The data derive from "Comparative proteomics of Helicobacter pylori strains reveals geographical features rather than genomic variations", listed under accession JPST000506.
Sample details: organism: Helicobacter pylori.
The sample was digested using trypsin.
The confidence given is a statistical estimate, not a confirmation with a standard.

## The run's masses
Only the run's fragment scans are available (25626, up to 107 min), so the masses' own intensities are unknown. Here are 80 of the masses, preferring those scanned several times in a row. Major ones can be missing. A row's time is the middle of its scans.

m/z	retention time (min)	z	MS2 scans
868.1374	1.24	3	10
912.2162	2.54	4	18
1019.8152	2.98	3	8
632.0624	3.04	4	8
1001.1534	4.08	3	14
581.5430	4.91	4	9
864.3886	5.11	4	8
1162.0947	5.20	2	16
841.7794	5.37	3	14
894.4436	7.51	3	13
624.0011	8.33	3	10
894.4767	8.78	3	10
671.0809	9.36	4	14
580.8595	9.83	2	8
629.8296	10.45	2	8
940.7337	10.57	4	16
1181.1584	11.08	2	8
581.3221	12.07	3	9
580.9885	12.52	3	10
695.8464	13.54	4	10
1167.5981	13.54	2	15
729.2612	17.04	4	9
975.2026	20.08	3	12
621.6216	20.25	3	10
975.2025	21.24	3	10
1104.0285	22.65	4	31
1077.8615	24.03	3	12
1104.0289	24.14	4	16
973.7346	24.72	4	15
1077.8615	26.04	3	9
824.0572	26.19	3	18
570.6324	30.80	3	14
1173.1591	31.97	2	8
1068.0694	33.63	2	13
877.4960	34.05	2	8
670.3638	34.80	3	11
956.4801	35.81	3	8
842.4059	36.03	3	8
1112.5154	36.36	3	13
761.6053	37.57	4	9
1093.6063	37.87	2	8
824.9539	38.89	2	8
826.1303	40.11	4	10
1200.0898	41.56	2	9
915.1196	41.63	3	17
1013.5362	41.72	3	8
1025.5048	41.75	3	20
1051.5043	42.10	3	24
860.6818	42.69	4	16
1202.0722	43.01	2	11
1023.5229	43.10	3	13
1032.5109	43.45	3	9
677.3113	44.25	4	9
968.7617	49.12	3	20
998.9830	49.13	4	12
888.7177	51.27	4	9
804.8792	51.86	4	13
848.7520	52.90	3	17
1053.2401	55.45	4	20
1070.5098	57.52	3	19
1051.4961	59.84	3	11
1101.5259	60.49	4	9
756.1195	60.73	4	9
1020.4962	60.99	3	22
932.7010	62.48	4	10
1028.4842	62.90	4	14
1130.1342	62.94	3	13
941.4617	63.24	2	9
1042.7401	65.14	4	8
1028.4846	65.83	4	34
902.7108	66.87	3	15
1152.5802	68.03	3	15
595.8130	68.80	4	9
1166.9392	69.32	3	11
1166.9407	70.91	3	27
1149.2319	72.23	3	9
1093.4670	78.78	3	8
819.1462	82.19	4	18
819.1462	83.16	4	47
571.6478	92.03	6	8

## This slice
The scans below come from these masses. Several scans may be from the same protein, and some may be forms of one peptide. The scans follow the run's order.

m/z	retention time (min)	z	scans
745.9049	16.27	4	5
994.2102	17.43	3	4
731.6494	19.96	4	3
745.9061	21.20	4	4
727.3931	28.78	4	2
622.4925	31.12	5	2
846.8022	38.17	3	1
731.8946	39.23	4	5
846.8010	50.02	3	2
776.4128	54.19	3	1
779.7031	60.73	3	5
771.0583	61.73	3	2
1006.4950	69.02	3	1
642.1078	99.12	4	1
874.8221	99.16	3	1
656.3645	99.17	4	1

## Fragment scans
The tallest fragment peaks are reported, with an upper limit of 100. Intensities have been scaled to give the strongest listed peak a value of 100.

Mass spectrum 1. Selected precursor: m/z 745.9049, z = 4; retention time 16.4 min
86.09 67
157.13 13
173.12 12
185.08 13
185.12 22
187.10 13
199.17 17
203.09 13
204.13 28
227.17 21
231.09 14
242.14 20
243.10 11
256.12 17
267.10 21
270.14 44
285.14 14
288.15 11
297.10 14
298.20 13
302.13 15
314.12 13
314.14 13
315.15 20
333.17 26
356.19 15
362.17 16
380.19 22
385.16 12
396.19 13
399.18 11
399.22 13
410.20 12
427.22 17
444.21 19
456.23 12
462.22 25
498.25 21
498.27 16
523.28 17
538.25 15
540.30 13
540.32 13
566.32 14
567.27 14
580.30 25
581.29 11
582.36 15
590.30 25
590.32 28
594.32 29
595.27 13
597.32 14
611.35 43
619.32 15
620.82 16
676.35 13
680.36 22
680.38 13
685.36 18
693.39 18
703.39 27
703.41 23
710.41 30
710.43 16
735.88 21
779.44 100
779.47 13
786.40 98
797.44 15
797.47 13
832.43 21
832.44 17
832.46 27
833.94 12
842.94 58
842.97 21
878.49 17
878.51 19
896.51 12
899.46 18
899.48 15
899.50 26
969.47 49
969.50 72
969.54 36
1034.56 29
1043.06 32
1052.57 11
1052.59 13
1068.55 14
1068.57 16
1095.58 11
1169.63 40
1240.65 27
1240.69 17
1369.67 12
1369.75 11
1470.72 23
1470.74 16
Marked peaks: b8-H2O at 779.44, y13++ at 786.40, y7 at 969.50, y14++ at 842.94, b6 at 611.35, y9 at 1169.63, y18++ at 1043.06, b7 at 710.41, b6-NH3 at 594.32, y18-NH3++ at 1034.56, y4 at 590.32, y5 at 703.39, y10 at 1240.65, y3 at 462.22, y12++ at 735.88, y3-H2O at 444.21, b9-H2O at 878.51, y11++ at 685.36, b7-NH3 at 693.39, y6 at 832.44, b5-NH3 at 523.28, y12 at 1470.74, y10++ at 620.82, y8 at 1068.57, y15++ at 899.48, b5 at 540.32, y11-H2O++ at 676.35, b8 at 797.47, y14-H2O++ at 833.94, b9 at 896.51, y11 at 1369.67, b11-H2O at 1052.57
Best match: IALQNAVSVSSLLLTTEATVHEIKEE(cam)K [very weak] / IALQNAVSVSSLLLTTEATVHEIKE(cam)EK [very weak] / IALQNAVSVSSLLLTTEATVHEIKEEK(cam) [very weak]
Source protein: Chaperonin GroEL (groEL, P42383), if the peptide is right

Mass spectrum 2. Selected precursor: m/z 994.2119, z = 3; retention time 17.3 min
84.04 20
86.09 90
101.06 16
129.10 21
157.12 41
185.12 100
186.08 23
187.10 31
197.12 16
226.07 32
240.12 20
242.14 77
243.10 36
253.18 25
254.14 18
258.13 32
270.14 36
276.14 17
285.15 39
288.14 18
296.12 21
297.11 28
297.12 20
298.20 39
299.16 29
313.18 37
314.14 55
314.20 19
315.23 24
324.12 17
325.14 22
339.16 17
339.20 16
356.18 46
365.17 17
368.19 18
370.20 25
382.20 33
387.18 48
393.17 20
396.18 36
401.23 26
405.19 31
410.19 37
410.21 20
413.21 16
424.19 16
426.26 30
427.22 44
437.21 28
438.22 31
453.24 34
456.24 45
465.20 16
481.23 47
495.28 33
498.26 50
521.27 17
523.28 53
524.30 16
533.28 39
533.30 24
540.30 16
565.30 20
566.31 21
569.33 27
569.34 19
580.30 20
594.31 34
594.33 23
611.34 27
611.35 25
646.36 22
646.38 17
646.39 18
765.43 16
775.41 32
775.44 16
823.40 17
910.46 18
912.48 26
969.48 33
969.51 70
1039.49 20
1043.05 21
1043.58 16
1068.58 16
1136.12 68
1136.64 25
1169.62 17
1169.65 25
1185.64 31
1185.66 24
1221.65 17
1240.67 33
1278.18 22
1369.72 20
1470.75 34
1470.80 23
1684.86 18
Marked peaks: y7 at 969.51, y20++ at 1136.12, b5-NH3 at 523.28, y12 at 1470.75, y10 at 1240.67, y6 at 775.41, y21++ at 1185.64, b6 at 611.35, y4 at 533.30, b6-NH3 at 594.33, y23++ at 1278.18, y18++ at 1043.05, y11 at 1369.72, y14 at 1684.86, y5 at 646.38, y9 at 1169.62, y8 at 1068.58
Best match: IALQNAVSVSSLLLTTEATVH(cam)EIKEEK [weak] / IALQNAVSVSSLLLTTEATVHE(cam)IKEEK [very weak]
Source protein: Chaperonin GroEL (groEL, P42383), if the peptide is right

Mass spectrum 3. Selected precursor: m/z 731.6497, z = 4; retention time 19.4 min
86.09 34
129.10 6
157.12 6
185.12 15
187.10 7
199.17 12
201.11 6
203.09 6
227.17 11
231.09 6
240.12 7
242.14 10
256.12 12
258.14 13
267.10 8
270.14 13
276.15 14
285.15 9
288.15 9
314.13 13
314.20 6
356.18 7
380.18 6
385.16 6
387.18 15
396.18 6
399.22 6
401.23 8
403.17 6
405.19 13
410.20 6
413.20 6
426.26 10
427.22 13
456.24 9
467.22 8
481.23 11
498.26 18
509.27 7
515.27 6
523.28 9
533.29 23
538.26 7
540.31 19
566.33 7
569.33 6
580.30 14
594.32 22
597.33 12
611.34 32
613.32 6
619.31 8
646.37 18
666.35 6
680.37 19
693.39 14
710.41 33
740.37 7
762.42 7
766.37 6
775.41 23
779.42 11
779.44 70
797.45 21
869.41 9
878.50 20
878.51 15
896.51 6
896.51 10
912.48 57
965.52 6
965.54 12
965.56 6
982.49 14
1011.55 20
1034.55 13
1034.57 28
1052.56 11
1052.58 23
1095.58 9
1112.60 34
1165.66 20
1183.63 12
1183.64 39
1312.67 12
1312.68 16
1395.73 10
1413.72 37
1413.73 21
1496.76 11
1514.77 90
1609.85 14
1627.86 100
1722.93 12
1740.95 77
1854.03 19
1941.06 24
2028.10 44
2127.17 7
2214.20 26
Marked peaks: y14 at 1627.86, y13 at 1514.77, b17 at 1740.95, b8-H2O at 779.44, y7 at 912.48, y18 at 2028.10, y22-H2O++ at 1183.64, y12 at 1413.72, y9 at 1112.60, b7 at 710.41, b6 at 611.34, y20 at 2214.20, y17 at 1941.06, y6 at 775.41, y4 at 533.29, b11-H2O at 1052.58, b6-NH3 at 594.32, b8 at 797.45, y8 at 1011.55, b12-H2O at 1165.66, y16 at 1854.03, b5 at 540.31, y5 at 646.37, b9-H2O at 878.51, y14-H2O at 1609.85, b7-NH3 at 693.39, y3 at 405.19, b17-H2O at 1722.93, y11 at 1312.67, b10-H2O at 965.54, y10 at 1183.63, y13-H2O at 1496.76, b9 at 896.51, b4 at 426.26, y12-H2O at 1395.73, b5-NH3 at 523.28, y9-NH3 at 1095.58, y19 at 2127.17, y4-H2O at 515.27
Best match: IALQNAVSVSSLLLTTEATVHEIKEEK [very strong]
Source protein: Chaperonin GroEL (groEL, P42383)

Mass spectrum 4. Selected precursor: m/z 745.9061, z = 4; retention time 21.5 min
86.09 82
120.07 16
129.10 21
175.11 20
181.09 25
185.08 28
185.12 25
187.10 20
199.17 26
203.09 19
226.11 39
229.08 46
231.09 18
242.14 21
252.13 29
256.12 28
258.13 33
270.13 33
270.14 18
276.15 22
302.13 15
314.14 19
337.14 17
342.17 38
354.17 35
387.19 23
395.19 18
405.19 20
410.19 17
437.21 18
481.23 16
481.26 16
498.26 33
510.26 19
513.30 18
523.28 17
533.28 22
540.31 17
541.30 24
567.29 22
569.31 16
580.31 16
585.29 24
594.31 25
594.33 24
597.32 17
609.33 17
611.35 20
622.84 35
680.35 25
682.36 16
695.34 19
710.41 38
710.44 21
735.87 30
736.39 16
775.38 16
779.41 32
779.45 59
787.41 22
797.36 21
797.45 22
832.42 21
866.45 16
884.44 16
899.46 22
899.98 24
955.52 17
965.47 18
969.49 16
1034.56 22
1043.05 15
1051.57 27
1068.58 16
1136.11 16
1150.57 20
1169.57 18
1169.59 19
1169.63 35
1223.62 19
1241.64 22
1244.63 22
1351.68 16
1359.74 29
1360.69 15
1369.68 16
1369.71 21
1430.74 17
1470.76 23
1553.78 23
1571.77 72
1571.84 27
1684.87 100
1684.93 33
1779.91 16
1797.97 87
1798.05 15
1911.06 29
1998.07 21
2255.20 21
Marked peaks: y14 at 1684.87, y15 at 1797.97, y13 at 1571.77, b8-H2O at 779.45, b7 at 710.41, y9 at 1169.63, y12++ at 735.87, y16 at 1911.06, b6-NH3 at 594.33, y13-H2O at 1553.78, y3-H2O at 387.19, y12 at 1470.76, y18-NH3++ at 1034.56, b8 at 797.45, y17 at 1998.07, y6 at 832.42, b6 at 611.35, y3 at 405.19, y10-NH3 at 1223.62, b5 at 540.31, b5-NH3 at 523.28, y7 at 969.49, y11-H2O at 1351.68, y11 at 1369.68, y20++ at 1136.11, y8 at 1068.58, y18++ at 1043.05
Best match: IALQNAVSVSSLLLTTEATVHE(cam)IKEEK [very weak] / IALQNAVSVSSLLLTTEATVH(cam)EIKEEK [very weak] / IALQNAVSVSSLLLTTEATVHEIK(cam)EEK [very weak]
Source protein: Chaperonin GroEL (groEL, P42383), if the peptide is right

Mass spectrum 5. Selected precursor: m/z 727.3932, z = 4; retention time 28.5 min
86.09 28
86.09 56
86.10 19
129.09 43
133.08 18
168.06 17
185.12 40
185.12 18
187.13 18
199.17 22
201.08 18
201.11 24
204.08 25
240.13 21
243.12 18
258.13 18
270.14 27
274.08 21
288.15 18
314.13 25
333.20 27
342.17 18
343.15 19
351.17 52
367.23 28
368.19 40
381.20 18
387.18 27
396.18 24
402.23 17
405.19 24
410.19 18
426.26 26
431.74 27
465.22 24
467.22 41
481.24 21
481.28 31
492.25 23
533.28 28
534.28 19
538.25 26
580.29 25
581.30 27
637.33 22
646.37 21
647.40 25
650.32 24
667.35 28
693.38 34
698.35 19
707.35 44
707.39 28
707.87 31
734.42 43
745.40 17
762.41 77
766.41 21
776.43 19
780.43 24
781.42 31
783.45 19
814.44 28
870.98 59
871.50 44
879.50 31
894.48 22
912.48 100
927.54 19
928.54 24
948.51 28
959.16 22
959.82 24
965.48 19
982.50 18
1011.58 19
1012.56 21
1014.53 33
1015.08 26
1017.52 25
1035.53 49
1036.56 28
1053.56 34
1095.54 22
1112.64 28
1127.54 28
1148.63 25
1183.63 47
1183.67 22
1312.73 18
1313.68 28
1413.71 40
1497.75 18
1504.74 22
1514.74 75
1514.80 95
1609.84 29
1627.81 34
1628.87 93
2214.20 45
Compared with scan 3, the neutral mass is about 17.03 Da lighter. Recurring here: scan 3's y3, y4, y5, y7, y10, y12, y13 and y20. Moved by the same mass: that scan's b7 to 693.38, b8 to 780.43, b9 to 879.50.
Marked peaks: y7 at 912.48, b8-H2O at 762.41, y13 at 1514.74, y15++ at 870.98, immonium L/I at 86.09, b11-H2O at 1035.53, y10 at 1183.63, y20 at 2214.20, y12++ at 707.35, y12 at 1413.71, b7 at 693.38, b11 at 1053.56, y14 at 1627.81, y18++ at 1014.53, b9 at 879.50, y14-H2O at 1609.84, b10-H2O at 948.51, y4 at 533.28, y14++ at 814.44, y3-H2O at 387.18, b4 at 426.26, b12-H2O at 1148.63, y3 at 405.19, internal QN(-nh3)AV at 396.18, b8 at 780.43, y7-H2O at 894.48, y9-NH3 at 1095.54, y5 at 646.37, y12-H2O++ at 698.35, y13-NH3 at 1497.75, b2 at 185.12
Best match: IALQN(-nh3)AVSVSSLLLTTEATVHEIKEEK [weak] / IALQ(-nh3)NAVSVSSLLLTTEATVHEIKEEK [very weak]
Source protein: Chaperonin GroEL (groEL, P42383), if the peptide is right

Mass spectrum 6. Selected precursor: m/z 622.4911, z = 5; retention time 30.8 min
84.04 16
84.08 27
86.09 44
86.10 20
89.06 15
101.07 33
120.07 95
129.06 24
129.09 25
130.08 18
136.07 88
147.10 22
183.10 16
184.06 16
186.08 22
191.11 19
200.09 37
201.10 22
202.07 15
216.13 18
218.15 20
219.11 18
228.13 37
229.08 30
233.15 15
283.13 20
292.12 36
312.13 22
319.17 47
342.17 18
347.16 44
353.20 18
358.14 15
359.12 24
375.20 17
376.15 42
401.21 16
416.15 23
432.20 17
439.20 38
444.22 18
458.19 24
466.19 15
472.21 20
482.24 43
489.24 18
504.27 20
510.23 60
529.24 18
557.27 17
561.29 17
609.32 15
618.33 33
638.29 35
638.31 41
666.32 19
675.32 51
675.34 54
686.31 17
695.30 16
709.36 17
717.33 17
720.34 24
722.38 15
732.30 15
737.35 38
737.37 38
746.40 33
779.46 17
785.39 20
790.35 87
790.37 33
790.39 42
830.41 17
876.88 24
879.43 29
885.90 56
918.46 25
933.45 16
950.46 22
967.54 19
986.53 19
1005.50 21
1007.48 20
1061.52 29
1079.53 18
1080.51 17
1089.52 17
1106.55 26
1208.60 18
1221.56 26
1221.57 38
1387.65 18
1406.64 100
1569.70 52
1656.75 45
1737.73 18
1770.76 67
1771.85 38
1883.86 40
Marked peaks: y15 at 1406.64, y18 at 1770.76, b5 at 510.23, y18++ at 885.90, y8 at 675.34, y16 at 1569.70, y14++ at 675.32, y17 at 1656.75, a5 at 482.24, y19 at 1883.86, y13 at 1221.57, internal FYQ at 439.20, b7 at 737.35, b6 at 638.29, y9 at 790.37, y2-NH3++ at 101.07, y7 at 618.33, b10-NH3 at 1061.52, y12 at 1106.55, y10 at 918.46, y18-H2O++ at 876.88, b7-NH3 at 720.34, y11 at 1005.50, y5 at 504.27, immonium L/I at 86.10, y14-H2O++ at 666.32, b11-NH3 at 1208.60, y12-NH3 at 1089.52, internal NFI at 375.20, y6 at 561.29, y19-H2O++ at 933.45
Best match: GAAFYQVINNFINSYGQDTSKN(deam)GGGNATAK [very strong]
Source protein: Heme transporter BhuA (bhuA_1, A0AAD1DAA1)

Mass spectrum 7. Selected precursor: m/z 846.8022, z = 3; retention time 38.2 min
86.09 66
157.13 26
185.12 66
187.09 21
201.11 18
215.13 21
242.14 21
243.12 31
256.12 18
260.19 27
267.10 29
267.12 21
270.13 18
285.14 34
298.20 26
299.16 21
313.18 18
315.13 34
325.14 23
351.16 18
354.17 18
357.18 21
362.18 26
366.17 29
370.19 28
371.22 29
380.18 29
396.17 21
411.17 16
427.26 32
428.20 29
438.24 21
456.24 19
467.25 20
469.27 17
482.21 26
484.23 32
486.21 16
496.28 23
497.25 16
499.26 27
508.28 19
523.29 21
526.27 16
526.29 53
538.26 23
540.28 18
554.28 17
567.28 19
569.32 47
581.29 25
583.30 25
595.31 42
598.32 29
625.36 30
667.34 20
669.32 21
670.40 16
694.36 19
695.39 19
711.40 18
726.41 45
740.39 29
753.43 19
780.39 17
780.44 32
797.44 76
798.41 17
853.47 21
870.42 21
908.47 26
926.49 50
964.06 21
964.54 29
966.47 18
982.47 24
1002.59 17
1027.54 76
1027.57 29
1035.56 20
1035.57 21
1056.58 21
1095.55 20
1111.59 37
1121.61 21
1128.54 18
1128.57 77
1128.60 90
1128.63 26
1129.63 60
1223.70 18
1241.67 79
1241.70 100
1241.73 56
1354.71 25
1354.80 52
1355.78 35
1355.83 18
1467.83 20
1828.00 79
Marked peaks: y10 at 1128.60, y17 at 1828.00, y11 at 1241.67, y9 at 1027.54, y7 at 797.44, y4 at 526.29, y8 at 926.49, y6 at 726.41, b6-NH3 at 595.31, internal Q(deam)NA at 315.13, b4 at 427.26, b8-H2O at 780.44, y5 at 625.36, internal VHE at 366.17, y3-H2O at 371.22, y8-H2O at 908.47, y20++ at 1056.58, b5-H2O at 523.29, y18++ at 964.06, y13 at 1467.83, b7-NH3 at 694.36, b7 at 711.40
Best match: IALQ(deam)NAVSVSSLLLTTEATVHEIK [strong]
Source protein: Chaperonin GroEL (groEL, P42383)

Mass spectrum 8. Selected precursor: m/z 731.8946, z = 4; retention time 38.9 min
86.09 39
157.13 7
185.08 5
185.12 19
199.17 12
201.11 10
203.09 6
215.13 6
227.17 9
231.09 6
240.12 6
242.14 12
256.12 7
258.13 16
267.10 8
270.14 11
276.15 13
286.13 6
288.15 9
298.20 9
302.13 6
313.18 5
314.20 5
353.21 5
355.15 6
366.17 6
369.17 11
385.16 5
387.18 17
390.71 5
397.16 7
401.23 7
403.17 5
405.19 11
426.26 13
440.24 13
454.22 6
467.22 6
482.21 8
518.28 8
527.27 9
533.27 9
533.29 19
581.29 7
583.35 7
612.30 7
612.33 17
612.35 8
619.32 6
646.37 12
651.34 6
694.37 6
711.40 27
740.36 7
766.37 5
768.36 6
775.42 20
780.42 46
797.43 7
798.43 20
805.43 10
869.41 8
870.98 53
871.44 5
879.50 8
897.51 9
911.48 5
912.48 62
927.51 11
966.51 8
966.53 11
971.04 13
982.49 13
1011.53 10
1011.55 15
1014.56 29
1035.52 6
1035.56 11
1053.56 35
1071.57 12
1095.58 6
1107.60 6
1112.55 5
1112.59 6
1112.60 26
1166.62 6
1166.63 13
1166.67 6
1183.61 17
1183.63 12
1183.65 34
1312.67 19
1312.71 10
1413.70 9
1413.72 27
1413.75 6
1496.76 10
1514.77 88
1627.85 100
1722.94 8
Relative to scan 3, the neutral mass is about 0.98 Da heavier. Recurring here: scan 3's y7, y8, y9, y10, y11, y12, y13 and y14. Moved by the same mass: scan 3's b6 to 612.33, b7 to 711.40, b8 to 798.43, b9 to 897.51.
Marked peaks: y14 at 1627.85, y13 at 1514.77, y7 at 912.48, y15++ at 870.98, b8-H2O at 780.42, b11-H2O at 1053.56, y22-H2O++ at 1183.65, y18++ at 1014.56, b7 at 711.40, y12 at 1413.72, b8 at 798.43, y6 at 775.42, y11 at 1312.67, y4 at 533.29, b6 at 612.33, y8 at 1011.55, y17++ at 971.04, b4 at 426.26, b12-H2O at 1166.63, b11 at 1071.57, y5 at 646.37, y10 at 1183.63, y16++ at 927.51, b10-H2O at 966.53, y13-H2O at 1496.76, y14-H2O++ at 805.43, b9 at 897.51, b9-H2O at 879.50, y15-H2O at 1722.94, y10-NH3 at 1166.62, y20++ at 1107.60, y9 at 1112.59, b7-NH3 at 694.37, y9-NH3 at 1095.58
Best match: IALQN(deam)AVSVSSLLLTTEATVHEIKEEK [strong] / IALQ(deam)NAVSVSSLLLTTEATVHEIKEEK [very weak]
Source protein: Chaperonin GroEL (groEL, P42383)

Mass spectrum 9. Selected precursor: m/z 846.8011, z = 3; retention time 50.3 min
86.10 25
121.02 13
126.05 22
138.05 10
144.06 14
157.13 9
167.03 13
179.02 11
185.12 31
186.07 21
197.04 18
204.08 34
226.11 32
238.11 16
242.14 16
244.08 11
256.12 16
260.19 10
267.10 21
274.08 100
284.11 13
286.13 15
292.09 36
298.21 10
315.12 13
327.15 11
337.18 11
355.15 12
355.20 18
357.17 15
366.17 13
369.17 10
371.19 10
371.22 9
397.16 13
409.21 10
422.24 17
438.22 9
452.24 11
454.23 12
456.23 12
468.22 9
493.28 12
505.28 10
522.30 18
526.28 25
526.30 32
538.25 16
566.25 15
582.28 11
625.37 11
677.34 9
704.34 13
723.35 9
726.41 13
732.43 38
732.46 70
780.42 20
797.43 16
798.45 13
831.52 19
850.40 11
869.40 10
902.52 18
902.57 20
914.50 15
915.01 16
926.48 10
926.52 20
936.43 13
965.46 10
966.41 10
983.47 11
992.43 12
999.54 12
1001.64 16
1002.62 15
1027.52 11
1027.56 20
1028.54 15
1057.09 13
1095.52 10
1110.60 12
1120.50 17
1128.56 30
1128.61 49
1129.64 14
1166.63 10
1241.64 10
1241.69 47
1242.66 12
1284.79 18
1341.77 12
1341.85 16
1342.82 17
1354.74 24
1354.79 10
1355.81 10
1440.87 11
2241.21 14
The same precursor as scan 7, but 12 min later. A modification may sit on another residue here, which would move the fragments between the two sites. Shared peaks include that scan's y4, y5, y6, y8, y9, y10 and y11.
Marked peaks: y10 at 1128.61, y11 at 1241.69, y4 at 526.30, immonium L/I at 86.10, y12 at 1354.74, y9 at 1027.56, b8-H2O at 780.42, y6-NH3++ at 355.20, y17++ at 914.50, y21 at 2241.21, y6 at 726.41, b8 at 798.45, y20++ at 1057.09, y19++ at 999.54, y5 at 625.37, y8 at 926.48, b12-H2O at 1166.63
Best match: IALQN(deam)AVSVSSLLLTTEATVHEIK [strong]
Source protein: Chaperonin GroEL (groEL, P42383)

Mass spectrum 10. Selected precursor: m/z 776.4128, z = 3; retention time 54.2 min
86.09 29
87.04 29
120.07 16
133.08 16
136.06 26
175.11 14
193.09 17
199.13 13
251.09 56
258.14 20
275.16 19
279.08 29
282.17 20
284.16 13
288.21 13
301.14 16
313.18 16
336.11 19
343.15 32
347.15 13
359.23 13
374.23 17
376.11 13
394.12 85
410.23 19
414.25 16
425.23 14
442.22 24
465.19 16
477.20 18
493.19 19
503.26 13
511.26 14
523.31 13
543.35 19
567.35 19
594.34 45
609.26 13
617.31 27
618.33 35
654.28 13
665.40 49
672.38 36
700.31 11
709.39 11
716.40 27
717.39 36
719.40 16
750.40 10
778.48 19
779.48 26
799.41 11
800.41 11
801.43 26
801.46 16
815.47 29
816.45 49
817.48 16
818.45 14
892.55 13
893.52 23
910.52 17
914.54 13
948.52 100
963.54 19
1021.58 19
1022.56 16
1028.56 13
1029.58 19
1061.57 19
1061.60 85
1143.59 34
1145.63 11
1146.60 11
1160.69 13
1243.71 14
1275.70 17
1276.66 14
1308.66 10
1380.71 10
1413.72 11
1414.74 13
Marked peaks: no assignments
Best match: none found

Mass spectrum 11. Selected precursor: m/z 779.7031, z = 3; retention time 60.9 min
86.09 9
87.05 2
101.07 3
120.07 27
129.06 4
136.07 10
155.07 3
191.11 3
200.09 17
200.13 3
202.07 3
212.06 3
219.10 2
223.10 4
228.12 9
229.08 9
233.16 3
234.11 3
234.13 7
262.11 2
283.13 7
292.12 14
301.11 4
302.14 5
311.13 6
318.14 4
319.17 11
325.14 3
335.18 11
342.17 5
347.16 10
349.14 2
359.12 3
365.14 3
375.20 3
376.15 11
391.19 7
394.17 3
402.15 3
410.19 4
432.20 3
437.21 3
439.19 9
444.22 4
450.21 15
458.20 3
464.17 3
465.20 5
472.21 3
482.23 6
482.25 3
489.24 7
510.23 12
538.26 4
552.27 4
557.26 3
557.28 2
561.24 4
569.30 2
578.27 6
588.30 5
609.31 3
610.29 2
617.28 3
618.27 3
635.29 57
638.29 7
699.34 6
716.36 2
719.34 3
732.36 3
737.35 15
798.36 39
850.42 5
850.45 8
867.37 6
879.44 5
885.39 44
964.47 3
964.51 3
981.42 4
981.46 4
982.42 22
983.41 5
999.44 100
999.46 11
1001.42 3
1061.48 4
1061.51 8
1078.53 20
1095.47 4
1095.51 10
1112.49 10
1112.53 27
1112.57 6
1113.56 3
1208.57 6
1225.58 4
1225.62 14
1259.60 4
Relative to scan 6, this peptide measures about 771.33 Da lighter. Shared peaks include that scan's b5, b6 and b7. Moved by the same mass: scan 6's y16 to 798.36 (y7 here), y18 to 999.44 (y9 here), y19 to 1112.53 (y10 here).
Marked peaks: y9 at 999.44, y6 at 635.29, y8 at 885.39, y7 at 798.36, y10 at 1112.53, y9-NH3 at 982.42, b10 at 1078.53, b7 at 737.35, y4 at 450.21, b5 at 510.23, y10-NH3 at 1095.51, b8 at 850.45, b10-NH3 at 1061.51, b6 at 638.29, y5 at 578.27, b11-NH3 at 1208.57, y8-H2O at 867.37, y15++ at 850.42, b11 at 1225.58, y11 at 1259.60, y9-H2O at 981.42, internal FYQV at 538.26, y5-NH3 at 561.24, y6-NH3 at 618.27, b7-H2O at 719.34, y6-H2O at 617.28
Best match: GAAFYQVINNFINSYGQDTSK [very strong]
Source protein: Heme transporter BhuA (bhuA_1, A0AAD1DAA1)

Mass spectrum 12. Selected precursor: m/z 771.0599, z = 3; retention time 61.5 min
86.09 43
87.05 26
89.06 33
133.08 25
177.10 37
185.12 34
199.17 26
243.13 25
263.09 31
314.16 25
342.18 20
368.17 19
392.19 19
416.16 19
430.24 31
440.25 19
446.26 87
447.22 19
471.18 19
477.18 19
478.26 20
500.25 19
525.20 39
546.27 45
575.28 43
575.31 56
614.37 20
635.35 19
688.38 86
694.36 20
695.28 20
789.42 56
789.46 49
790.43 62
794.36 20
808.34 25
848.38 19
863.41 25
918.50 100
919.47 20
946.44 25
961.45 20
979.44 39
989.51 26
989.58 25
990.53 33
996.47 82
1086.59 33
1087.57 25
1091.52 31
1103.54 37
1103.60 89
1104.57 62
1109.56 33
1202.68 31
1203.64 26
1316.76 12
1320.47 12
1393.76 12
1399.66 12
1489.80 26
Marked peaks: y8 at 918.50, y4 at 446.26, b9 at 996.47, y5 at 575.31, y7 at 789.46, internal FDFD at 525.20, b10 at 1109.56, b10-H2O at 1091.52, y9 at 989.51
Best match: LAVFDFDSTLVNAETIESLAR [strong]
Source protein: Phosphoserine phosphatase (BIZ48_03130, A0A1Q9J9Z7)

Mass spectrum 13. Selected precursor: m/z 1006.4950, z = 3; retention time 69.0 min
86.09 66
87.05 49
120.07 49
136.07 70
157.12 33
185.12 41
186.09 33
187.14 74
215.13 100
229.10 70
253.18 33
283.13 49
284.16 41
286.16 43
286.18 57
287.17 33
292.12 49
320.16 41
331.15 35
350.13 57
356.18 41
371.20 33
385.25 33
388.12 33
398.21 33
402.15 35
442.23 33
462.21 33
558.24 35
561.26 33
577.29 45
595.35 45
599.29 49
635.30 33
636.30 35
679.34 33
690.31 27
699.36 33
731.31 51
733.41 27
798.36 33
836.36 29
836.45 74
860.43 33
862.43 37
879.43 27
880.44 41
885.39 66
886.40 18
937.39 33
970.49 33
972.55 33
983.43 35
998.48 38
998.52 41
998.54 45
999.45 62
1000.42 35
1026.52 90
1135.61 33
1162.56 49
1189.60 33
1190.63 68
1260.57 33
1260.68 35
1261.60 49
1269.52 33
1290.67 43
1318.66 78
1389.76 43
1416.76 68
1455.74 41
Against scan 11, the neutral mass is about 680.38 Da heavier. Recurring here: scan 11's y6, y7 and y8.
Marked peaks: b9 at 1026.52, y8 at 885.39, a9 at 998.52, b8-NH3 at 862.43, y9 at 1000.42, b10 at 1189.60, y6 at 635.30, y7 at 798.36, y11 at 1260.57, b8 at 879.43
Best match: YFNVRGAAFYQVINNFIN(deam)SYGQDTSK [weak] / YFNVRGAAFYQVINNFINSYGQDTSK via the M+1 peak [very weak]
Source protein: Heme transporter BhuA (bhuA_1, A0AAD1DAA1)

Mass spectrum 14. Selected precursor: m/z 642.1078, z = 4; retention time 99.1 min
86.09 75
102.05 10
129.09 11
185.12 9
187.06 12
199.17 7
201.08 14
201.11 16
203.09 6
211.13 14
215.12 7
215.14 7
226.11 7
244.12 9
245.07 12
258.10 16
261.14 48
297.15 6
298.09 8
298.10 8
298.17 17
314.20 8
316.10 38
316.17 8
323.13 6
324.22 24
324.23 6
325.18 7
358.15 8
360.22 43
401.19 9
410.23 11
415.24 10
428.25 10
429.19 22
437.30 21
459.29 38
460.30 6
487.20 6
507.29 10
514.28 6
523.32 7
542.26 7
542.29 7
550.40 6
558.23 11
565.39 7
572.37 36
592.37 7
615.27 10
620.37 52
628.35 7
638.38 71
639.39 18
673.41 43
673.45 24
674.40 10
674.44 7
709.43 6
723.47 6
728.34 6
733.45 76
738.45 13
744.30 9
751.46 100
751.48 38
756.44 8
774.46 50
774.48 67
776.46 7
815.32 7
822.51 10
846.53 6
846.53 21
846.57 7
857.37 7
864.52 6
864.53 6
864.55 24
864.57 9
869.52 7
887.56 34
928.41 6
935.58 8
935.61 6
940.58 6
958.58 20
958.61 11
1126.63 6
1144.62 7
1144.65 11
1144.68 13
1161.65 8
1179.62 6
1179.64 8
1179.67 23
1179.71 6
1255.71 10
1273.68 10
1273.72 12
Marked peaks: b7 at 751.46, b7-H2O at 733.45, immonium L/I at 86.09, b6 at 638.38, y7 at 774.48, b6-H2O at 620.37, y6 at 673.41, y3 at 360.22, y4 at 459.29, y5 at 572.37, y8 at 887.56, b8 at 864.55, b11 at 1179.67, internal IAED at 429.19, b8-H2O at 846.53, y9 at 958.61, y11 at 1144.65, y12 at 1273.68, b5-H2O at 507.29, y12-H2O at 1255.71, y2-NH3 at 244.12, b11-H2O at 1161.65, b9 at 935.58, y7-H2O at 756.44, b22-NH3++ at 1144.62, y8-H2O at 869.52, y12-H2O++ at 628.35, internal LT at 215.14, internal EDIE at 487.20, b3-H2O at 297.15, y11-H2O at 1126.63, y9-H2O at 940.58
Best match: EGKPLLIIAEDIEGEALTTLVVNK [very strong]
Source protein: Chaperonin GroEL (groEL, P42383)

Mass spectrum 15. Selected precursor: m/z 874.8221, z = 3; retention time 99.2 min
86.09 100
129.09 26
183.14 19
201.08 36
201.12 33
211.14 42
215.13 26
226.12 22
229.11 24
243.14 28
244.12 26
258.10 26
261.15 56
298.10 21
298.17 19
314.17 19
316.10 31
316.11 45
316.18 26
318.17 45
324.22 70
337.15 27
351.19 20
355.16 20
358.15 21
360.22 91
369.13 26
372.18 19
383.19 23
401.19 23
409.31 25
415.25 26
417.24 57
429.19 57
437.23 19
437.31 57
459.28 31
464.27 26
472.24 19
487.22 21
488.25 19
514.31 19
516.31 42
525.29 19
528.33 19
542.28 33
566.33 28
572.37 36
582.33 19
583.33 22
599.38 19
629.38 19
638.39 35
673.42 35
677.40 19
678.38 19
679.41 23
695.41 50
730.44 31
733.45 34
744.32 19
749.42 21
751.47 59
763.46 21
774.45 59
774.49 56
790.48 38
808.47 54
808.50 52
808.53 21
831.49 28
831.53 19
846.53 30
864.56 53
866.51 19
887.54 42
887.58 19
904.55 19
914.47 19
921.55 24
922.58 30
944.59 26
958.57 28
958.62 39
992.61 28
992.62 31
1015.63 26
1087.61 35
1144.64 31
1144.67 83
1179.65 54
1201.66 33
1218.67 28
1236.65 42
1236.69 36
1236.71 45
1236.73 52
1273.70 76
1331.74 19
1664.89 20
Marked peaks: y3 at 360.22, y11 at 1144.67, y12 at 1273.70, b7 at 808.50, b6 at 695.41, internal AED at 316.11, y8 at 887.54, b7-H2O at 790.48, y5 at 572.37, b11 at 1236.69, y10 at 1087.61, y6 at 673.42, b9 at 992.62, b11-H2O at 1218.67, b4-H2O++ at 226.12, b15 at 1664.89, b3-NH3 at 355.16, b8-NH3 at 904.55, b5 at 582.33, b12-H2O at 1331.74, b6-H2O at 677.40, b6-NH3 at 678.38
Best match: (cam)-EGKPLLIIAEDIEGEALTTLVVNK [very weak] / EGK(cam)PLLIIAEDIEGEALTTLVVNK [very weak] / E(cam)GKPLLIIAEDIEGEALTTLVVNK [very weak]
Source protein: Chaperonin GroEL (groEL, P42383), if the peptide is right

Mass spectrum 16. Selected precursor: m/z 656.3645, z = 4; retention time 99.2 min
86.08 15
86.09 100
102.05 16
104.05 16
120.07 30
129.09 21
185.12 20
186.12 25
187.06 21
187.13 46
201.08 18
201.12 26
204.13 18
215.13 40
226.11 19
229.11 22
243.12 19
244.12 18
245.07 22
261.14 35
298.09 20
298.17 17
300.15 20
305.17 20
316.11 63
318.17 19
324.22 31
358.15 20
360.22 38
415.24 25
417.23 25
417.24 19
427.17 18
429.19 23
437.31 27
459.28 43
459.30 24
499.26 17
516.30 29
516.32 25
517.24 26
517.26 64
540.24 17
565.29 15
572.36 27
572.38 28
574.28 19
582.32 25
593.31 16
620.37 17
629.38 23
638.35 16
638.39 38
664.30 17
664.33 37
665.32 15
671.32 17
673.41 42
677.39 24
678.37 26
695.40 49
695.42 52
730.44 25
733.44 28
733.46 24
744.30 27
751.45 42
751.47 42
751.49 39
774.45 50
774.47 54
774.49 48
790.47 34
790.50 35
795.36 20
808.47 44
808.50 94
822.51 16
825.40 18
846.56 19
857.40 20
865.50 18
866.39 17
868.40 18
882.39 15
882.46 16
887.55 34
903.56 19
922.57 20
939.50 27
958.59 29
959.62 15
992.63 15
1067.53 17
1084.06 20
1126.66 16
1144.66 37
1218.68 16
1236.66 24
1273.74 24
Marked peaks: b7 at 808.50, y7 at 774.47, b6 at 695.42, y6 at 673.41, y3 at 360.22, y11 at 1144.66, y8 at 887.55, b7-H2O at 790.47, y9 at 958.59, y5 at 572.38, internal PLLI at 437.31, b6-NH3 at 678.37, b5 at 582.32, y4 at 459.30, b6-H2O at 677.39, b11 at 1236.66, b8-H2O at 903.56, y22++ at 1218.68, y11-H2O at 1126.66, b5-NH3 at 565.29, b9 at 992.63
Best match: EGK(cam)PLLIIAEDIEGEALTTLVVNK [very weak] / (cam)-EGKPLLIIAEDIEGEALTTLVVNK [very weak] / E(cam)GKPLLIIAEDIEGEALTTLVVNK [very weak] / EGKPLLIIAE(cam)DIEGEALTTLVVNK [very weak]
Source protein: Chaperonin GroEL (groEL, P42383), if the peptide is right

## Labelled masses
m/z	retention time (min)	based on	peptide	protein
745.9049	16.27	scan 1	IALQNAVSVSSLLLTTEATVHEIKEE(cam)K (only a guess)	groEL, if the peptide is right
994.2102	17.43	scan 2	IALQNAVSVSSLLLTTEATVH(cam)EIKEEK (uncertain)	groEL, if the peptide is right
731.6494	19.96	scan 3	IALQNAVSVSSLLLTTEATVHEIKEEK	groEL
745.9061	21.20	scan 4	IALQNAVSVSSLLLTTEATVHE(cam)IKEEK (only a guess)	groEL, if the peptide is right
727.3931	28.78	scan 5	IALQN(-nh3)AVSVSSLLLTTEATVHEIKEEK (uncertain)	groEL, if the peptide is right
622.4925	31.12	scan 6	GAAFYQVINNFINSYGQDTSKN(deam)GGGNATAK	Heme transporter BhuA (A0AAD1DAA1)
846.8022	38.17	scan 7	IALQ(deam)NAVSVSSLLLTTEATVHEIK	groEL
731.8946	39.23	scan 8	IALQN(deam)AVSVSSLLLTTEATVHEIKEEK (site uncertain)	groEL
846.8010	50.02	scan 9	IALQN(deam)AVSVSSLLLTTEATVHEIK	groEL
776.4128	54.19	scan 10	unassigned	-
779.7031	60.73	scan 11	GAAFYQVINNFINSYGQDTSK	Heme transporter BhuA (A0AAD1DAA1)
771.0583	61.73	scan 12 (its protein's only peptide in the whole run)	LAVFDFDSTLVNAETIESLAR	Phosphoserine phosphatase (A0A1Q9J9Z7) (rests on one peptide)
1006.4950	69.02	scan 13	YFNVRGAAFYQVINNFIN(deam)SYGQDTSK (uncertain)	Heme transporter BhuA (A0AAD1DAA1)
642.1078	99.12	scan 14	EGKPLLIIAEDIEGEALTTLVVNK	groEL
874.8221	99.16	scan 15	(cam)-EGKPLLIIAEDIEGEALTTLVVNK (only a guess)	groEL, if the peptide is right
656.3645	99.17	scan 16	EGK(cam)PLLIIAEDIEGEALTTLVVNK (only a guess)	groEL, if the peptide is right

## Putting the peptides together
- Scans 3, 7, 8, 9 and 14: 3 peptides of Chaperonin GroEL (groEL, P42383). These scans cover residues 242-265 and 499-525 of its 546 residues. Scans 1, 2, 4, 5, 15 and 16 may belong here too.
- Scans 6, 11 and 13: 3 peptides of Heme transporter BhuA (bhuA_1, A0AAD1DAA1). These scans cover residues 649-683 of its 863 residues.